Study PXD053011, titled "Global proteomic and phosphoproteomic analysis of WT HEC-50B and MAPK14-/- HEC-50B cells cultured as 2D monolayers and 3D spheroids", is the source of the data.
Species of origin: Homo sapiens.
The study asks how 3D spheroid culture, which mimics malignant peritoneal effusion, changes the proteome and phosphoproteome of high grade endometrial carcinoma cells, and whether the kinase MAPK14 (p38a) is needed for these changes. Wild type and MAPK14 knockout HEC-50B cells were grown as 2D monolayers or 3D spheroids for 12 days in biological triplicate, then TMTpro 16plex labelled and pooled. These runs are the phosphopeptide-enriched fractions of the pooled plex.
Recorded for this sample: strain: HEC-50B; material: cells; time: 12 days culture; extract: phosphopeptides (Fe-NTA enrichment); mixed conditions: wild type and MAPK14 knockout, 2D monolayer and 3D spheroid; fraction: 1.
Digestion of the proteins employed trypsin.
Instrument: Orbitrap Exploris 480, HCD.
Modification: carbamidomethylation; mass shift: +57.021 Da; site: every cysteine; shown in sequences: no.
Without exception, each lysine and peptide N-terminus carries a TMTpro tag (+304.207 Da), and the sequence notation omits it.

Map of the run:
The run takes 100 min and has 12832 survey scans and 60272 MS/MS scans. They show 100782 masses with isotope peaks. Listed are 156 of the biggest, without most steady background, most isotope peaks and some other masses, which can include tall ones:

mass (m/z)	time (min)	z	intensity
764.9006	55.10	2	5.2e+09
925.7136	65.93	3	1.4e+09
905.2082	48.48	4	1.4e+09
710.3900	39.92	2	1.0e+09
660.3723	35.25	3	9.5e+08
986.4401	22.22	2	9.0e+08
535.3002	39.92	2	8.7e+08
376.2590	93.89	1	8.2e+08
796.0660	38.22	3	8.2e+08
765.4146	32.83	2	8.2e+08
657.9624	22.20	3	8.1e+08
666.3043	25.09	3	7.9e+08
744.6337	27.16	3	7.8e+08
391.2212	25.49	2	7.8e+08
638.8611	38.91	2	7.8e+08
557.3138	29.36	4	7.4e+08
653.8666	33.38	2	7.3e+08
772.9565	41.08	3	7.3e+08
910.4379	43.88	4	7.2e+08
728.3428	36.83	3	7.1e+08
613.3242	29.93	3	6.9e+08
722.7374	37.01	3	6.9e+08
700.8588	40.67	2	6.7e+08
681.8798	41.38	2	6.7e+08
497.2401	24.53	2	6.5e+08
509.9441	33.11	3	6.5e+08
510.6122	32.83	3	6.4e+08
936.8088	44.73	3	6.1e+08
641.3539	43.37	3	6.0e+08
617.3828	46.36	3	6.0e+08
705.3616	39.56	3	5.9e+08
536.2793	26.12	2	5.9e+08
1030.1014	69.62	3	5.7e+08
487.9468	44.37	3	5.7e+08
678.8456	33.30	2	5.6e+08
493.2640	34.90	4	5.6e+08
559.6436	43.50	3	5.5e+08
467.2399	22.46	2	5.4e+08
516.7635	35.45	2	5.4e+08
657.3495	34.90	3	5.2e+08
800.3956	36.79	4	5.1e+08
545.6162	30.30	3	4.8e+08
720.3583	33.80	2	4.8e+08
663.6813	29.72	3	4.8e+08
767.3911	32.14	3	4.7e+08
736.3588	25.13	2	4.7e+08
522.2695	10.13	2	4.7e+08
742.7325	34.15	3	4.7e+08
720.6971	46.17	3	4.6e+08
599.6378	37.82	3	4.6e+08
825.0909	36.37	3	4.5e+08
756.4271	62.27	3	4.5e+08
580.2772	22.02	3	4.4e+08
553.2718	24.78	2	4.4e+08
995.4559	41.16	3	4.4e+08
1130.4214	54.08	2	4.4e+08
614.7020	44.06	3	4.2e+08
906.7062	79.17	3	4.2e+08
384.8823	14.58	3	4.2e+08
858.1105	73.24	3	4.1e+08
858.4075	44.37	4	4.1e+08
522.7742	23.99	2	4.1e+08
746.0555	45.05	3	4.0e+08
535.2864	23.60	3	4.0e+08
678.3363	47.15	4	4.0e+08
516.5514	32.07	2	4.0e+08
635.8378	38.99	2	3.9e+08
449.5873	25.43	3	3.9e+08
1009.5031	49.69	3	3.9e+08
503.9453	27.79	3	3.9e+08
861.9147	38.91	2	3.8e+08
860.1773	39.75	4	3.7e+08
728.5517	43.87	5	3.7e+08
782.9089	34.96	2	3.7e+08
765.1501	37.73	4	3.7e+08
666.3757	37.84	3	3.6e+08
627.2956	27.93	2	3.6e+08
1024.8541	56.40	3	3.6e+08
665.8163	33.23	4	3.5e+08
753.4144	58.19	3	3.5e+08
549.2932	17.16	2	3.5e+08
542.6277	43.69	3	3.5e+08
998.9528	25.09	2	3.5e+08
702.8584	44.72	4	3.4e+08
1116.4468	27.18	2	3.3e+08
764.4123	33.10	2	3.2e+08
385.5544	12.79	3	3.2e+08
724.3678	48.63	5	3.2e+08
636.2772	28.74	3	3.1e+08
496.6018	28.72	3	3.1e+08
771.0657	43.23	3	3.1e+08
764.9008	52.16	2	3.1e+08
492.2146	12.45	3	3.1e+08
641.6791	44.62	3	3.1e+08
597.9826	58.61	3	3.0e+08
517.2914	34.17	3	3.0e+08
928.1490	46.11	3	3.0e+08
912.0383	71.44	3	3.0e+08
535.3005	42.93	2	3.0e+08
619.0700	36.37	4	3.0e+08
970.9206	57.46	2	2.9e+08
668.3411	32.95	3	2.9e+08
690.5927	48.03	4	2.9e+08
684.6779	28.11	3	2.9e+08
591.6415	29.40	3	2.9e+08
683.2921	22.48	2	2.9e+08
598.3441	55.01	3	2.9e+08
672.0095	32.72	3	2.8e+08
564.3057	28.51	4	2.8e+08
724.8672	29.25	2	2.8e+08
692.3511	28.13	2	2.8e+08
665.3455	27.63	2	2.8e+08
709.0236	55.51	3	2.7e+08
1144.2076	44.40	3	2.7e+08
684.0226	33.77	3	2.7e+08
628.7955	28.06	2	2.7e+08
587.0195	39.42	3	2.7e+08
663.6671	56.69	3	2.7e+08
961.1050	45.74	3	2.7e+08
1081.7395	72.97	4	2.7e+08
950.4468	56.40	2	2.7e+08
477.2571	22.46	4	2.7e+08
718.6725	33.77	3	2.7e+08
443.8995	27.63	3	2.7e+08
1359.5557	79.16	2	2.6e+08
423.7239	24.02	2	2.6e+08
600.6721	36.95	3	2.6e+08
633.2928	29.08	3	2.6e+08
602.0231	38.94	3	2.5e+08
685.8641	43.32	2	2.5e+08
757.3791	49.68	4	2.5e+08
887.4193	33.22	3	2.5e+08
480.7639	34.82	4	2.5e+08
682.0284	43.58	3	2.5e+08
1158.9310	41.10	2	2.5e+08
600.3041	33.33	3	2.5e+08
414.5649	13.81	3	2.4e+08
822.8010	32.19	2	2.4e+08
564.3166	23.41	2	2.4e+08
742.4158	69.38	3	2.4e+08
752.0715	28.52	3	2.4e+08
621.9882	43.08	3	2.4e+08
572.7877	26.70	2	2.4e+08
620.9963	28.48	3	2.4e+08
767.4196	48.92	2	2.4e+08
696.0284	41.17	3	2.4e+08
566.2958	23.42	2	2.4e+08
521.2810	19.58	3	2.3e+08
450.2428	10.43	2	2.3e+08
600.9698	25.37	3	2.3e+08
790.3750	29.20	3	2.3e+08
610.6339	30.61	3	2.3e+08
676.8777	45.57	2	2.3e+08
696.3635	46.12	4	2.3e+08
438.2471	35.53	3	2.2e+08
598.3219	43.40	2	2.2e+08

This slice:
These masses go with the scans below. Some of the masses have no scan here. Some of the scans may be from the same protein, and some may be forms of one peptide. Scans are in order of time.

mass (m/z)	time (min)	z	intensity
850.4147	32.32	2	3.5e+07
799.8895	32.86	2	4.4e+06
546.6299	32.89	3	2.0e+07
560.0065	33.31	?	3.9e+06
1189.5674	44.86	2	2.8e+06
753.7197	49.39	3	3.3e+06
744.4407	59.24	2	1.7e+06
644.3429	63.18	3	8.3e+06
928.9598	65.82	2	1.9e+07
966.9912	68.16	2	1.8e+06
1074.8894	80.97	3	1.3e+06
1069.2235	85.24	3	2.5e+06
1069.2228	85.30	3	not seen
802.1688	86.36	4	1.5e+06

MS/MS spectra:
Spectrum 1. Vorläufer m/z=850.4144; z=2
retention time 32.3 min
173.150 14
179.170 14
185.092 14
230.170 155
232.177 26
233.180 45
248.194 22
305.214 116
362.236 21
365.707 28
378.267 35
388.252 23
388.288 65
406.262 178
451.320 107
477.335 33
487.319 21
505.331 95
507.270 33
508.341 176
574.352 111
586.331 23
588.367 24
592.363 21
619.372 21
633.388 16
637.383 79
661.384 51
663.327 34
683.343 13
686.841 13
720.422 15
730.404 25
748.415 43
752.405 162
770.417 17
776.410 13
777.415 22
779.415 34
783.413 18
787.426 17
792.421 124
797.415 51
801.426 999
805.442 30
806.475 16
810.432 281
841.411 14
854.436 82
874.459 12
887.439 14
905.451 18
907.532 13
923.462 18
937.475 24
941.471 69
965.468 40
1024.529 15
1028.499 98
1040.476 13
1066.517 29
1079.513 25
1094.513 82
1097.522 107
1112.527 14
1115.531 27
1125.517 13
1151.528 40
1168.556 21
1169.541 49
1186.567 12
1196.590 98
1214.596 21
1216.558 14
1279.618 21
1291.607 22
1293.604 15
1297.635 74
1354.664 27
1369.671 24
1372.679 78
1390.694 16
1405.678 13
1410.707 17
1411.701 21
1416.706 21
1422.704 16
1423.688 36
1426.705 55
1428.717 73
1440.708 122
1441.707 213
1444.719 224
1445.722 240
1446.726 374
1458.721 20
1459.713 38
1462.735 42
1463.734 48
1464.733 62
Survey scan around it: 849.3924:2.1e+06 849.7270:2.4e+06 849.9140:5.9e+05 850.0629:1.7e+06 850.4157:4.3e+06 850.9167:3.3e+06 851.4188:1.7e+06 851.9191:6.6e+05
Proposed peptide: TVS(ph)SSGCEGK, probability 65% / TVSS(ph)SGCEGK, probability 30%
Localization is not certain.
Peak identities, assuming the first: {"y1": 451.320, "y2": 508.341, "y3": 637.383, "y4": 797.415, "y5": 854.436, "y6": 941.471, "y7": 1028.499, "b1": 406.262, "b2": 505.331, "y3-H2O": 619.372, "y6-H2O": 923.462, "y8-H3PO4": 1097.522, "y9-H3PO4": 1196.590, "b2-H2O": 487.319, "b3-H3PO4": 574.352, "b4-H3PO4": 661.384, "b5-H3PO4": 748.415, "b6-H3PO4": 805.442, "b7-H3PO4": 965.468, "b8-H3PO4": 1094.513, "b9-H3PO4": 1151.528, "a1": 378.267, "a2": 477.335, "precursor-H3PO4++": 801.426, "precursor-H2O++": 841.411, "tag ion": 305.214}

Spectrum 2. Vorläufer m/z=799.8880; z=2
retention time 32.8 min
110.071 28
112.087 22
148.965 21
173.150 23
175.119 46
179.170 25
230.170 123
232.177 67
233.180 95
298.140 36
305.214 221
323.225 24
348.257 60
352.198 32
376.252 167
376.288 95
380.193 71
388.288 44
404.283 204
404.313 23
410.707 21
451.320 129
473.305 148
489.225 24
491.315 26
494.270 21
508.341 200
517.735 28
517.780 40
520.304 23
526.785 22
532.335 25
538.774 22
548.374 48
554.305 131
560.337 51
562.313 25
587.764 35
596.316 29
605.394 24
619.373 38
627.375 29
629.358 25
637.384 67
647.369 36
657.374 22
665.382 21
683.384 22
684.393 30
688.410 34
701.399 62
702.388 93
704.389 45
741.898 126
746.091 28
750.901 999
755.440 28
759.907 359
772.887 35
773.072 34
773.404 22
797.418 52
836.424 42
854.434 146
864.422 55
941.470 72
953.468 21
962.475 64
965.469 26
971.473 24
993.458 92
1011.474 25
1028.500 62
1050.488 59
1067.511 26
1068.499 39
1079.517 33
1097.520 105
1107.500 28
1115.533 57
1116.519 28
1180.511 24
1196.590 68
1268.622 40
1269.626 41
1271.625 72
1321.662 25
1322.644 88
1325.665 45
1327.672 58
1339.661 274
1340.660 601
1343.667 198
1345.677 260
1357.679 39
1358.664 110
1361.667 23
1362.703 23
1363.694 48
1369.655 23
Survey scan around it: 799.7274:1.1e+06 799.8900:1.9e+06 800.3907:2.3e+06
Proposed peptide: VS(ph)SSGCEGK, probability 95%
Peak identities: {"y1": 451.320, "y2": 508.341, "y3": 637.384, "y4": 797.418, "y5": 854.434, "y6": 941.470, "y7": 1028.500, "b1": 404.283, "y2-NH3": 491.315, "y3-H2O": 619.373, "y5-H2O": 836.424, "y7-NH3": 1011.474, "y8-H3PO4": 1097.520, "b2-H3PO4": 473.305, "b3-H3PO4": 560.337, "b4-H3PO4": 647.369, "b5-H3PO4": 704.389, "b6-H3PO4": 864.422, "b7-H3PO4": 993.458, "b8-H3PO4": 1050.488, "a1": 376.288, "precursor-H3PO4++": 750.901, "tag ion": 305.214}

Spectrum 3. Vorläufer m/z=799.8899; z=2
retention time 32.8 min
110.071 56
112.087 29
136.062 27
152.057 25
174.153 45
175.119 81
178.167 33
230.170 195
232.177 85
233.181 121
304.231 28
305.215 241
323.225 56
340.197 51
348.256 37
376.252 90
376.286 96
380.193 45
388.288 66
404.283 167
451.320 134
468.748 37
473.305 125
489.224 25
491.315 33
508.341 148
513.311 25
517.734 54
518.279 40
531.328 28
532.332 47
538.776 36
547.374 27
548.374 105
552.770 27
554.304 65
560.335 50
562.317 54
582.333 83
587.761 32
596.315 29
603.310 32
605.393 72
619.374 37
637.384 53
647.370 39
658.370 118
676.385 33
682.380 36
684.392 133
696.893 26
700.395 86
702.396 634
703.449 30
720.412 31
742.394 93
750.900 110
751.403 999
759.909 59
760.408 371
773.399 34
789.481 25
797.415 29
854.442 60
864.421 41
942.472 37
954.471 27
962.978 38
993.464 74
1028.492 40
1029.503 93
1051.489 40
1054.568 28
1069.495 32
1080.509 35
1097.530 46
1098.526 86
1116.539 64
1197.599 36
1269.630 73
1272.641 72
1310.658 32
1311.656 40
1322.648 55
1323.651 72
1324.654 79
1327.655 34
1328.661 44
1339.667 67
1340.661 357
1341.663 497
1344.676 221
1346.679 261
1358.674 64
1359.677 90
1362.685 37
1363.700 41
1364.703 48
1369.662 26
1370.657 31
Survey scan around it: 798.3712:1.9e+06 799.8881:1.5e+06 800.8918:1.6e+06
Same precursor as scan 2 and at about the same time. Shared peaks include that scan's b1, y1, y2, y3, y4, y5 and y7.
Proposed peptide: VS(ph)SSGCEGK, probability 75% / VSS(ph)SGCEGK, probability 10% / VSSS(ph)GCEGK, probability 5%
Localization is not certain.
Peak identities, assuming the first: {"y1": 451.320, "y2": 508.341, "y3": 637.384, "y4": 797.415, "y5": 854.442, "y7": 1028.492, "b1": 404.283, "y2-NH3": 491.315, "y3-H2O": 619.374, "y8-H3PO4": 1097.530, "b2-H3PO4": 473.305, "b3-H3PO4": 560.335, "b4-H3PO4": 647.370, "b6-H3PO4": 864.421, "b7-H3PO4": 993.464, "a1": 376.286, "precursor-H3PO4++": 750.900, "tag ion": 305.215}

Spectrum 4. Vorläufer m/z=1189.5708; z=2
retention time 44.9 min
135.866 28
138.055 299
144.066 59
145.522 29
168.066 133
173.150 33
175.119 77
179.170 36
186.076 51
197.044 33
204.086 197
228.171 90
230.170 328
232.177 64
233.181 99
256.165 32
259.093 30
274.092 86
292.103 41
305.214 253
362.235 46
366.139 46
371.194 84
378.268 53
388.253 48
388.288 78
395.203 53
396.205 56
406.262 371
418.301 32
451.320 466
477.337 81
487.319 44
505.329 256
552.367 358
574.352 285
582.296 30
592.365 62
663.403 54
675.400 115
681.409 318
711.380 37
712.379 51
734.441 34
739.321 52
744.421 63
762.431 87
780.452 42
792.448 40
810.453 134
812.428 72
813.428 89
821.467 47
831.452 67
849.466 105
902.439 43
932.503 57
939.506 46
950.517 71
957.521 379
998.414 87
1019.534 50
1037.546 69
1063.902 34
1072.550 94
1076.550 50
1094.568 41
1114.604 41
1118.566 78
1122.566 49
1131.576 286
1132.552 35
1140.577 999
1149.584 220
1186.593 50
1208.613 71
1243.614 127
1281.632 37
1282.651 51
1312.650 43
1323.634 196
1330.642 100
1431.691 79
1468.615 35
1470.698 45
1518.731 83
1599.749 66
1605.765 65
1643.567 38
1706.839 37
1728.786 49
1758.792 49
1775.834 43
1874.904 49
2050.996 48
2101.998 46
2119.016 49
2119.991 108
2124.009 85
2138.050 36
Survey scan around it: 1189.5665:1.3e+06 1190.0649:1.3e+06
Proposed peptide: TVST(ph)SSTSGNDFEETK, probability 65% / TVS(ph)TSSTSGNDFEETK, probability 10% / TVSTS(ph)STSGNDFEETK, probability 10% / TVSTSS(ph)TSGNDFEETK, probability 10%
Localization is not certain.
Peak identities, assuming the first: {"y1": 451.320, "y2": 552.367, "y3": 681.409, "y4": 810.453, "y5": 957.521, "y6": 1072.550, "y7": 1186.593, "y8": 1243.614, "y9": 1330.642, "y10": 1431.691, "y11": 1518.731, "y12": 1605.765, "b1": 406.262, "b2": 505.329, "b3": 592.365, "y3-H2O": 663.403, "y4-H2O": 792.448, "y5-H2O": 939.506, "y14-H3PO4": 1775.834, "y15-H3PO4": 1874.904, "b2-H2O": 487.319, "b3-H2O": 574.352, "b4-H3PO4": 675.400, "b5-H3PO4": 762.431, "b6-H3PO4": 849.466, "b7-H3PO4": 950.517, "b8-H3PO4": 1037.546, "b9-H3PO4": 1094.568, "b10-H3PO4": 1208.613, "b11-H3PO4": 1323.634, "b12-H3PO4": 1470.698, "b13-H3PO4": 1599.749, "b14-H3PO4": 1728.786, "a1": 378.268, "a2": 477.337, "precursor-H3PO4++": 1140.577, "internal EE": 259.093, "tag ion": 305.214}

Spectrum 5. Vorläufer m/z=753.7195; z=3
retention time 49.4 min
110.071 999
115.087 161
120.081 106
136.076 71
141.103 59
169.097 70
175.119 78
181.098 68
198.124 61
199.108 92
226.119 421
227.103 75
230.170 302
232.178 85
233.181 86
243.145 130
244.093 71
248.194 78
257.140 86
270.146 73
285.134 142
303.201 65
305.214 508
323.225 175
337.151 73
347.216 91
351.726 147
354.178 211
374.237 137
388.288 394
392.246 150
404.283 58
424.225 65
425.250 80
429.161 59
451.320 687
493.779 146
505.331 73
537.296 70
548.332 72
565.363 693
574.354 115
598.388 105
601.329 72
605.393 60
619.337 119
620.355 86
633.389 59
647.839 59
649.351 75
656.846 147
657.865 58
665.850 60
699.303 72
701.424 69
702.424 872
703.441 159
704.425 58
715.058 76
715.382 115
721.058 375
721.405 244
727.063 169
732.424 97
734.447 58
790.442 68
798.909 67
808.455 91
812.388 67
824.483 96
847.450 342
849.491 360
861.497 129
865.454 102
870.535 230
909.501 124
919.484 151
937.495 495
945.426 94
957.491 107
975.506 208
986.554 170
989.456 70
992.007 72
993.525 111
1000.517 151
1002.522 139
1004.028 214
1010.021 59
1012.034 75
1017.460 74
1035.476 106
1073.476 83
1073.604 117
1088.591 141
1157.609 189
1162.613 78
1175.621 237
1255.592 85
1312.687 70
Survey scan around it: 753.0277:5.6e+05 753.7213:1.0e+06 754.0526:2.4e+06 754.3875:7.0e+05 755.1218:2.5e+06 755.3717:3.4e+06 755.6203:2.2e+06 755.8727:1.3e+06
Proposed peptide: ST(ph)GSIDQLSHFHNK, probability 55% / S(ph)TGSIDQLSHFHNK, probability 40%
Localization is not certain.
Peak identities, assuming the first: {"y1": 451.320, "y2": 565.363, "y3": 702.424, "y4": 849.491, "y4++": 425.250, "y5": 986.554, "y5++": 493.779, "y6++": 537.296, "y8++": 657.865, "y9++": 715.382, "b1": 392.246, "b6": 945.426, "b7": 1073.476, "y2-NH3": 548.332, "y8-NH3++": 649.351, "b4-H3PO4": 619.337, "b4-H2O": 699.303, "b5-H3PO4": 732.424, "b5-H2O": 812.388, "b6-H3PO4": 847.450, "b7-H3PO4": 975.506, "b8-H3PO4": 1088.591, "b9-H3PO4": 1175.621, "b9-H2O": 1255.592, "b10-H3PO4": 1312.687, "b10-H3PO4++": 656.846, "b12-H3PO4++": 798.909, "precursor-H3PO4+++": 721.058, "internal DQ": 244.093, "internal HF-CO": 257.140, "internal HF": 285.134, "H immonium": 110.071, "F immonium": 120.081, "tag ion": 305.214}

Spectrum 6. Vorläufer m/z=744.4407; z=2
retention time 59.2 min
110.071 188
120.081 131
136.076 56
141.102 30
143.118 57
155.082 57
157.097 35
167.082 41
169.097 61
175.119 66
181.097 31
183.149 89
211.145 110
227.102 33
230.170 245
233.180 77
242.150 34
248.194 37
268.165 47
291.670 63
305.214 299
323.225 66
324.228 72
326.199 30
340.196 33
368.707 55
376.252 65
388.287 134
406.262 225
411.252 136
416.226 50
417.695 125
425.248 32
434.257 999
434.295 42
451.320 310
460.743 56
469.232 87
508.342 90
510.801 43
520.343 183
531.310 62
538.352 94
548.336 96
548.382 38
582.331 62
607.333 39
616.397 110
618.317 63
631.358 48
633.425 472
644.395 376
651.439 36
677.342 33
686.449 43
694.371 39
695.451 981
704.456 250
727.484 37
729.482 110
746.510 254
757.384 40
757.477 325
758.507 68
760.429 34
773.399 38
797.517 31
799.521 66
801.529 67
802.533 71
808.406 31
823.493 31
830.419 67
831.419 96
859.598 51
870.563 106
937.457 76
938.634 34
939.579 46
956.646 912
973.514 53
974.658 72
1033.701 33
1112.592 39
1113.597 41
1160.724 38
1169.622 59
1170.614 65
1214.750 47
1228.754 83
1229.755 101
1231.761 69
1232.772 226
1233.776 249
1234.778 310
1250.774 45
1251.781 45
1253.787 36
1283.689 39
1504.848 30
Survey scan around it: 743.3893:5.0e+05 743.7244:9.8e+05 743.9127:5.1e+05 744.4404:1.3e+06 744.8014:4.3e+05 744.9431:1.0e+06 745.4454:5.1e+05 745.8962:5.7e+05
Proposed peptide: EPLIIS(ph)K, probability 70% / EPLILS(ph)K, probability 15% / another sequence or form, probability 15%
These differ only by I and L, which have the same mass.
Peak identities, assuming the first: {"y1": 451.320, "y2": 618.317, "b1": 434.257, "b2": 531.310, "b3": 644.395, "b4": 757.477, "b5": 870.563, "y1-NH3": 434.295, "y2-H3PO4": 520.343, "y3-H3PO4": 633.425, "y4-H3PO4": 746.510, "y5-H3PO4": 859.598, "y6-H3PO4": 956.646, "b6-H3PO4": 939.579, "a1": 406.262, "a3": 616.397, "a4": 729.482, "precursor-H3PO4++": 695.451, "internal PL-CO": 183.149, "internal PL": 211.145, "internal PLI": 324.228, "tag ion": 305.214}

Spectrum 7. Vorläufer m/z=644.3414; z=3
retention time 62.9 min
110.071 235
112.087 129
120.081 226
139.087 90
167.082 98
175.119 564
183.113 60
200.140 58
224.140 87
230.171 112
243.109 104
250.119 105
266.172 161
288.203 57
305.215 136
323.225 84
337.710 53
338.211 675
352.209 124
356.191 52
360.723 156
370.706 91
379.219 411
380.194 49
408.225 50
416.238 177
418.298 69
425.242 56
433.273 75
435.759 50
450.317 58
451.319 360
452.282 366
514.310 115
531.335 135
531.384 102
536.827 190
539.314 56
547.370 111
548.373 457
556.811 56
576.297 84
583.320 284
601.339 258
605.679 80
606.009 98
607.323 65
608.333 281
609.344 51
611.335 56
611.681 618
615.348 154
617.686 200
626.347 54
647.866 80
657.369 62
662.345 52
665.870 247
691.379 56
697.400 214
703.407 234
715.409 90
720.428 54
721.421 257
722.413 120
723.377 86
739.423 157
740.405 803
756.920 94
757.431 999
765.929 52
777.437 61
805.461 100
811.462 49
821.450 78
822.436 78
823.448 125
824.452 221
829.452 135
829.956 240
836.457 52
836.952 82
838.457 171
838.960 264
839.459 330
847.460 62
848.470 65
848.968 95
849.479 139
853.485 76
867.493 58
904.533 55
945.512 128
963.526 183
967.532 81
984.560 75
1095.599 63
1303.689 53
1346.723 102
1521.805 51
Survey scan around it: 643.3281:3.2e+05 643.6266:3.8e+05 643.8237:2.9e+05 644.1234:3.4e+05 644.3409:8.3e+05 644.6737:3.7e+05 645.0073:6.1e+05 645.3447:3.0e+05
Proposed peptide: FSS(ph)LQNIPESLRR, probability 98%
Peak identities: {"y1": 175.119, "y4": 531.335, "y4++": 266.172, "y6": 757.431, "y6++": 379.219, "y7++": 435.759, "y8": 984.560, "y9++": 556.811, "b1": 452.282, "b2": 539.314, "y4-NH3": 514.310, "y6-H2O": 739.423, "y6-NH3": 740.405, "y6-NH3++": 370.706, "y7-NH3": 853.485, "y8-NH3": 967.532, "y9-NH3": 1095.599, "y11-H3PO4++": 647.866, "y12-H3PO4++": 691.379, "b3-H3PO4": 608.333, "b4-H3PO4": 721.421, "b5-H3PO4": 849.479, "b6-H3PO4": 963.526, "b12-H3PO4++": 829.956, "precursor-H3PO4+++": 611.681, "internal QN": 243.109, "internal LQN": 356.191, "internal PESLR": 583.320, "R-NH3 immonium": 112.087, "F immonium": 120.081, "tag ion": 305.215}

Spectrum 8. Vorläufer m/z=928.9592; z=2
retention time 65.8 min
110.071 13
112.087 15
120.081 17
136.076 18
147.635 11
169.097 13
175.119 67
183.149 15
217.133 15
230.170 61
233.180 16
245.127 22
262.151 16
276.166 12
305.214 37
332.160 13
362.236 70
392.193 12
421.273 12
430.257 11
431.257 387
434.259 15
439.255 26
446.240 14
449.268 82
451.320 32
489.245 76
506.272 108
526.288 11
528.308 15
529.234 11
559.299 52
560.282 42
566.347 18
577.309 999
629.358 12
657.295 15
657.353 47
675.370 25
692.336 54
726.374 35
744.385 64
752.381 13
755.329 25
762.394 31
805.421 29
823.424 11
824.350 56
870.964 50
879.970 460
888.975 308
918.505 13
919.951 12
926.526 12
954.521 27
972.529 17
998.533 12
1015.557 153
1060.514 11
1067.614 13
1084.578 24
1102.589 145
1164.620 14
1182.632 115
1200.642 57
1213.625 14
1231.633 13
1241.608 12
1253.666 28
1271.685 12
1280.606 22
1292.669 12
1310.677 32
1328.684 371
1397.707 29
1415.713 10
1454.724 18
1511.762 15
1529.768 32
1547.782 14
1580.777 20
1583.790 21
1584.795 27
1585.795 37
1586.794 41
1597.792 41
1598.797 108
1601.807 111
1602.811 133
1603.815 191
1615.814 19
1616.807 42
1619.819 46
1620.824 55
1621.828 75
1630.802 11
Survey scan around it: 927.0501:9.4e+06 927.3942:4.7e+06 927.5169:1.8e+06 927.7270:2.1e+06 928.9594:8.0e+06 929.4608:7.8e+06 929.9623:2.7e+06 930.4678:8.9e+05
Proposed peptide: GS(ph)PESPLLDAPFSR, probability 99%
Peak identities: {"y1": 175.119, "y2": 262.151, "y4": 506.272, "y5": 577.309, "y6": 692.336, "y7": 805.421, "y8": 918.505, "y9": 1015.557, "y10": 1102.589, "y11": 1231.633, "y12": 1328.684, "b1": 362.236, "b2": 529.234, "b4": 755.329, "b9": 1280.606, "y2-NH3": 245.127, "y3-NH3": 392.193, "y4-NH3": 489.245, "y5-H2O": 559.299, "y5-NH3": 560.282, "y9-NH3": 998.533, "y10-H2O": 1084.578, "y11-H2O": 1213.625, "y12-H2O": 1310.677, "y13-H3PO4": 1397.707, "b2-H3PO4": 431.257, "b3-H3PO4": 528.308, "b4-H3PO4": 657.353, "b5-H3PO4": 744.385, "b5-H2O": 824.350, "b7-H3PO4": 954.521, "b8-H3PO4": 1067.614, "b9-H3PO4": 1182.632, "b10-H3PO4": 1253.666, "precursor-H3PO4++": 879.970, "precursor-H2O++": 919.951, "internal AP": 169.097, "internal PFS": 332.160, "internal PLLD": 439.255, "R-NH3 immonium": 112.087, "F immonium": 120.081, "tag ion": 305.214}

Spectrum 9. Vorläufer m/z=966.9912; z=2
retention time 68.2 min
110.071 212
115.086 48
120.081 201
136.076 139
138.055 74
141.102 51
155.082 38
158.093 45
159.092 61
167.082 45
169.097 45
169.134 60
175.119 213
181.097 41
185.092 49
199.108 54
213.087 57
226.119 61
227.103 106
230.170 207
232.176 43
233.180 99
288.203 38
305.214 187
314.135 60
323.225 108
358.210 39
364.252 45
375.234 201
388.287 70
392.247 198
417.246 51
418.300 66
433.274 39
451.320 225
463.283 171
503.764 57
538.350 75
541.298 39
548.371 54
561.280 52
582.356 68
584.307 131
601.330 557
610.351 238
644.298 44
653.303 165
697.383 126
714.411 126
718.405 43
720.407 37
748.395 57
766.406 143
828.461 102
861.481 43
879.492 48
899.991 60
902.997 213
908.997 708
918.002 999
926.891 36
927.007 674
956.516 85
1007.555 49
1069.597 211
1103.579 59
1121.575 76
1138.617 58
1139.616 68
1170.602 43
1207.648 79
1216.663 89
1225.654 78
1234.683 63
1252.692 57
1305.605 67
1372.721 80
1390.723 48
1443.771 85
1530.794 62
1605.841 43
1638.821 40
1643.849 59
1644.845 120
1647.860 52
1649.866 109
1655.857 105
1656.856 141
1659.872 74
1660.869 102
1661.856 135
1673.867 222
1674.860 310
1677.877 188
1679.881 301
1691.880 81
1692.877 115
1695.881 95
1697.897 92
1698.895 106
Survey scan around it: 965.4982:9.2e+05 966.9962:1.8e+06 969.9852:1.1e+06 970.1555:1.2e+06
Proposed peptide: SAFSS(ph)LQNIPESLR, probability 99%
Peak identities: {"y1": 175.119, "y2": 288.203, "y3": 375.234, "y5": 601.330, "y6": 714.411, "y7": 828.461, "y8": 956.516, "y9": 1069.597, "b1": 392.247, "b2": 463.283, "b3": 610.351, "b4": 697.383, "y1-NH3": 158.093, "y3-NH3": 358.210, "y5-NH3": 584.307, "y10-H3PO4": 1138.617, "y11-H3PO4": 1225.654, "y12-H3PO4": 1372.721, "b5-H3PO4": 766.406, "b6-H3PO4": 879.492, "b7-H3PO4": 1007.555, "b9-H3PO4": 1234.683, "a1": 364.252, "a3": 582.356, "precursor-H3PO4++": 918.002, "internal PES": 314.135, "F immonium": 120.081, "tag ion": 305.214, "y10-H3PO4 isotope": 1139.616}

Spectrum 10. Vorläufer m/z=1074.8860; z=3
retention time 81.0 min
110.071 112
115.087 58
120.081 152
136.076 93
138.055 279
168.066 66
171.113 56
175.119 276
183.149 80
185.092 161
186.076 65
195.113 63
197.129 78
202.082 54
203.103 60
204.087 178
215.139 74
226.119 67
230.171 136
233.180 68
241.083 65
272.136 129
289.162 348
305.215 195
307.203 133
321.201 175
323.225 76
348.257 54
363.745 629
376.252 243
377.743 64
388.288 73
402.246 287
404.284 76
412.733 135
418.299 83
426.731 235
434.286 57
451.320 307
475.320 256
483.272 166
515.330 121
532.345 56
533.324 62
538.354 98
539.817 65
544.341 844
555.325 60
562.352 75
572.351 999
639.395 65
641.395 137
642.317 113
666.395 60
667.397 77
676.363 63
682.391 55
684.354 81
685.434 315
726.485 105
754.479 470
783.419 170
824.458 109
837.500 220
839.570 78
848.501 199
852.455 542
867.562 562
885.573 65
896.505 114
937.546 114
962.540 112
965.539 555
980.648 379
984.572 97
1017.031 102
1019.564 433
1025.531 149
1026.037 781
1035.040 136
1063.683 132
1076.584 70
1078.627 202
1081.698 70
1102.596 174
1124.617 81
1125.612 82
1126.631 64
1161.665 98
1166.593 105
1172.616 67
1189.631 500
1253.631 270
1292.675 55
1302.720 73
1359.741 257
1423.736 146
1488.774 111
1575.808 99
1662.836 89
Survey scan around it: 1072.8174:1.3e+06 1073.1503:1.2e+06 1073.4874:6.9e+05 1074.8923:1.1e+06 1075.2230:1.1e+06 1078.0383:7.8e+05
Proposed peptide: AVS(ph)PLLLTTTNSSEGLSM(ox)GNYIGLINR with an M+1 precursor, probability 85% / AVS(ph)PLLLTTTN(deam)SSEGLSM(ox)GNYIGLINR, probability 10%
A deamidated peptide is hard to tell from a heavier isotope of the unmodified one.
Peak identities, assuming the first: {"y1": 175.119, "y2": 289.162, "y3": 402.246, "y4": 515.330, "y5": 572.351, "y6": 685.434, "y7": 848.501, "y8": 962.540, "y9": 1019.564, "y10": 1166.593, "y11": 1253.631, "y13": 1423.736, "b1": 376.252, "b2": 475.320, "b3": 642.317, "b5": 852.455, "b6": 965.539, "b7": 1078.627, "y2-NH3": 272.136, "y5-NH3": 555.325, "y10-CH4SO": 1102.596, "y11-CH4SO": 1189.631, "y12-CH4SO": 1302.720, "y13-CH4SO": 1359.741, "y14-CH4SO": 1488.774, "y15-CH4SO": 1575.808, "y16-CH4SO": 1662.836, "b3-H3PO4": 544.341, "b4-H3PO4": 641.395, "b5-H3PO4": 754.479, "b6-H3PO4": 867.562, "b7-H3PO4": 980.648, "b8-H3PO4": 1081.698, "b8-H2O": 1161.665, "a1": 348.257, "a5": 824.458, "a6": 937.546, "internal GL": 171.113, "internal TT-H2O": 185.092, "internal LT-H2O": 197.129, "internal NS": 202.082, "internal TT": 203.103, "internal LT": 215.139, "Y immonium": 136.076, "tag ion": 305.215}

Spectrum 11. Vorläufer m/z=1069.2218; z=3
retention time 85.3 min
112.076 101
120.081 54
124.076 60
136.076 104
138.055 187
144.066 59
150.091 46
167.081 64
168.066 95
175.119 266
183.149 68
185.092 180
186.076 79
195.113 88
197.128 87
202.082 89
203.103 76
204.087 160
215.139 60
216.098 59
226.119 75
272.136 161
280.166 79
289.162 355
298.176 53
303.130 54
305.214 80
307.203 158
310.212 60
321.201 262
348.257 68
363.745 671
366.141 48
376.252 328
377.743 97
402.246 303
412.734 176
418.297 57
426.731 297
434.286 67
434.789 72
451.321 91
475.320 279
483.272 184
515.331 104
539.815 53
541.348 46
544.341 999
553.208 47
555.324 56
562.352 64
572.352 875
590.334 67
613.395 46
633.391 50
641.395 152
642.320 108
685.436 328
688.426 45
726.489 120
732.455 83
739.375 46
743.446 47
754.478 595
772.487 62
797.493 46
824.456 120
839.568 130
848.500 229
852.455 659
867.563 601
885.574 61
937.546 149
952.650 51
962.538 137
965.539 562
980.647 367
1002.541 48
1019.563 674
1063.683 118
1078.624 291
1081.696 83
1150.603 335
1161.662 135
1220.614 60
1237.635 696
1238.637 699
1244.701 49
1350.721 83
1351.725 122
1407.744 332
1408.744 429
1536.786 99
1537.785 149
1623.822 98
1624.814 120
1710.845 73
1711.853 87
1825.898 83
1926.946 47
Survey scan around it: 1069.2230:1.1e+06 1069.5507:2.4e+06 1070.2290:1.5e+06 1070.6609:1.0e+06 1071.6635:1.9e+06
Proposed peptide: AVS(ph)PLLLTTTNSSEGLSMGNYIGLINR, probability 99%
Peak identities: {"y1": 175.119, "y2": 289.162, "y3": 402.246, "y4": 515.331, "y5": 572.352, "y6": 685.436, "y7": 848.500, "y8": 962.538, "y9": 1019.563, "y10": 1150.603, "y11": 1237.635, "y12": 1350.721, "y13": 1407.744, "y14": 1536.786, "y15": 1623.822, "y16": 1710.845, "b1": 376.252, "b2": 475.320, "b3": 642.320, "b4": 739.375, "b5": 852.455, "b6": 965.539, "b7": 1078.624, "y2-NH3": 272.136, "y5-NH3": 555.324, "y9-NH3": 1002.541, "y11-NH3": 1220.614, "b3-H3PO4": 544.341, "b4-H3PO4": 641.395, "b5-H3PO4": 754.478, "b6-H3PO4": 867.563, "b7-H3PO4": 980.647, "b8-H3PO4": 1081.696, "b8-H2O": 1161.662, "a1": 348.257, "a5": 824.456, "a6": 937.546, "internal TT-H2O": 185.092, "internal LT-H2O": 197.128, "internal NS": 202.082, "internal TT": 203.103, "internal LT": 215.139, "internal TN": 216.098, "internal TNS": 303.130, "Y immonium": 136.076, "tag ion": 305.214, "y11 isotope": 1238.637, "y12 isotope": 1351.725, "y13 isotope": 1408.744, "y14 isotope": 1537.785, "y15 isotope": 1624.814, "y16 isotope": 1711.853}

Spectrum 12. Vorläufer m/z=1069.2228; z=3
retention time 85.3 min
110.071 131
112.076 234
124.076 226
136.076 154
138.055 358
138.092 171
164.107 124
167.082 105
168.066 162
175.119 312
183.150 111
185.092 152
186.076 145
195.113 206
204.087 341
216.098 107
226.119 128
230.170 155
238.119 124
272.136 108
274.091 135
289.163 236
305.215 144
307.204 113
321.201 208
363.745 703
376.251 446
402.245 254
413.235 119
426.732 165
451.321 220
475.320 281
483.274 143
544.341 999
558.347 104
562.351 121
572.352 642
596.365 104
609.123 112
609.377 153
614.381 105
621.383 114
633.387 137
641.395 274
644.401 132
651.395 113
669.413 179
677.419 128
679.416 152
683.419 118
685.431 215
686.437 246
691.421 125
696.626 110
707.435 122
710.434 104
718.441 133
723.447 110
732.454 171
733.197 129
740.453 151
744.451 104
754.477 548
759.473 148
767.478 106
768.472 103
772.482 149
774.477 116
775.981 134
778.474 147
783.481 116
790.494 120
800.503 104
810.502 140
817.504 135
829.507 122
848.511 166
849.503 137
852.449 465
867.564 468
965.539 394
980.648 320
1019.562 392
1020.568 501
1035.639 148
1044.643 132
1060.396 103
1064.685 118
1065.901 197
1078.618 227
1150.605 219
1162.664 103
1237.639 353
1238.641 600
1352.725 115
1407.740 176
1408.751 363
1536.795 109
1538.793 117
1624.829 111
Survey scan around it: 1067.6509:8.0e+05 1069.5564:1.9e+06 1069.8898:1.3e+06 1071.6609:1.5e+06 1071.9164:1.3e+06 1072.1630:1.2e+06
The same precursor as scan 11 and at about the same time. Shared peaks include scan 11's y3, y5, y6, y9, y10, y11, y13 and y14.
Proposed peptide: AVS(ph)PLLLTTTNSSEGLSMGNYIGLINR, probability 99%
Peak identities: {"y1": 175.119, "y2": 289.163, "y3": 402.245, "y5": 572.352, "y6": 685.431, "y9": 1019.562, "y10": 1150.605, "y11": 1237.639, "y13": 1407.740, "y14": 1536.795, "b1": 376.251, "b2": 475.320, "b5": 852.449, "b6": 965.539, "b7": 1078.618, "y2-NH3": 272.136, "b3-H3PO4": 544.341, "b4-H3PO4": 641.395, "b5-H3PO4": 754.477, "b6-H3PO4": 867.564, "b7-H3PO4": 980.648, "Y immonium": 136.076, "tag ion": 305.215, "y9 isotope": 1020.568}

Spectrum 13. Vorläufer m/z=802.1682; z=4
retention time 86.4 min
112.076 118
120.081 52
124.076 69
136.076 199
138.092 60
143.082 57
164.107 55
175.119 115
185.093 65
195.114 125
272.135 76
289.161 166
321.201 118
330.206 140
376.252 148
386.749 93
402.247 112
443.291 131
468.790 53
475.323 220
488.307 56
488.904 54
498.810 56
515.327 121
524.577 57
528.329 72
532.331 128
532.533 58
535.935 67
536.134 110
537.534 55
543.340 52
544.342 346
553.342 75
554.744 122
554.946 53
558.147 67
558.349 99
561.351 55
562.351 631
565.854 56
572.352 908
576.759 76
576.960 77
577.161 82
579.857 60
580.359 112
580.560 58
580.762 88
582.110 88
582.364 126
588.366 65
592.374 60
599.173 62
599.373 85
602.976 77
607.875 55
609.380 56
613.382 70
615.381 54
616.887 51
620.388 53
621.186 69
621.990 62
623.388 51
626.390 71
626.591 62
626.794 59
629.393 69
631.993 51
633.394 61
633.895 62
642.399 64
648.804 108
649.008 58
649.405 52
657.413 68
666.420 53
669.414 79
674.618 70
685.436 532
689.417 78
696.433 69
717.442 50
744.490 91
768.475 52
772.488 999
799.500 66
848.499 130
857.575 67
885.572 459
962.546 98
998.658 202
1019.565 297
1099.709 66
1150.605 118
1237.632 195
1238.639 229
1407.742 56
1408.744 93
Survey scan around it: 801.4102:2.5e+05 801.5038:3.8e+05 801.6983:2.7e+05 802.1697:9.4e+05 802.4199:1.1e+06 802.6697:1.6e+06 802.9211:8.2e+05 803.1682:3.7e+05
Proposed peptide: AVSPLLLTT(ph)TNSSEGLSMGNYIGLINR, probability 45% / AVSPLLLTTT(ph)NSSEGLSMGNYIGLINR, probability 25% / AVSPLLLTTTNS(ph)SEGLSMGNYIGLINR, probability 15% / AVSPLLLTTTNSS(ph)EGLSMGNYIGLINR, probability 10%
Localization is not certain.
Peak identities, assuming the first: {"y1": 175.119, "y2": 289.161, "y3": 402.247, "y4": 515.327, "y5": 572.352, "y6": 685.436, "y7": 848.499, "y8": 962.546, "y9": 1019.565, "y10": 1150.605, "y11": 1237.632, "y13": 1407.742, "b1": 376.252, "b2": 475.323, "b3": 562.351, "b5": 772.488, "b6": 885.572, "b7": 998.658, "b8": 1099.709, "y2-NH3": 272.135, "b3-H2O": 544.342, "a5": 744.490, "a6": 857.575, "internal SP": 185.093, "Y immonium": 136.076, "y11 isotope": 1238.639, "y13 isotope": 1408.744}

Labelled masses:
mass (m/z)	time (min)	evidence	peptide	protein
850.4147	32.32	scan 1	TVS(ph)SSGCEGK (site uncertain)	SHROOM3
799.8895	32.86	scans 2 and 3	VS(ph)SSGCEGK	SHROOM3
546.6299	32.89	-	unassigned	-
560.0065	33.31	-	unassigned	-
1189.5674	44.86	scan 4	TVST(ph)SSTSGNDFEETK (site uncertain)	SHROOM3
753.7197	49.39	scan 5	ST(ph)GSIDQLSHFHNK (site uncertain)	SHROOM3
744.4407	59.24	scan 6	EPLIIS(ph)K (I or L uncertain)	SHROOM3 (or a close relative)
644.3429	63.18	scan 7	FSS(ph)LQNIPESLRR	SHROOM3
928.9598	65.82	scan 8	GS(ph)PESPLLDAPFSR	SHROOM3
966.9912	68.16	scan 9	SAFSS(ph)LQNIPESLR	SHROOM3
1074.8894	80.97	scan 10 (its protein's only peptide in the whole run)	AVS(ph)PLLLTTTNSSEGLSM(ox)GNYIGLINR with an M+1 precursor	EIF2AK2 (rests on one peptide)
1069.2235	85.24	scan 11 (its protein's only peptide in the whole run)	AVS(ph)PLLLTTTNSSEGLSMGNYIGLINR	EIF2AK2 (rests on one peptide)
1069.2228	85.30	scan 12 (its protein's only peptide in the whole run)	AVS(ph)PLLLTTTNSSEGLSMGNYIGLINR	EIF2AK2 (rests on one peptide)
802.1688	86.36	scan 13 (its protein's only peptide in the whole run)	AVSPLLLTT(ph)TNSSEGLSMGNYIGLINR (site uncertain)	EIF2AK2 (rests on one peptide)

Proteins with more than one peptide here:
- Scans 1, 2, 3, 4, 5, 6, 7, 8 and 9: 8 peptides of Protein Shroom3 (SHROOM3, Q8TF72). These scans cover residues 50-56, 242-255, 660-674, 814-829, 909-922 and 1723-1732 of its 1996 residues. 1 of the peptides could also come from a close relative.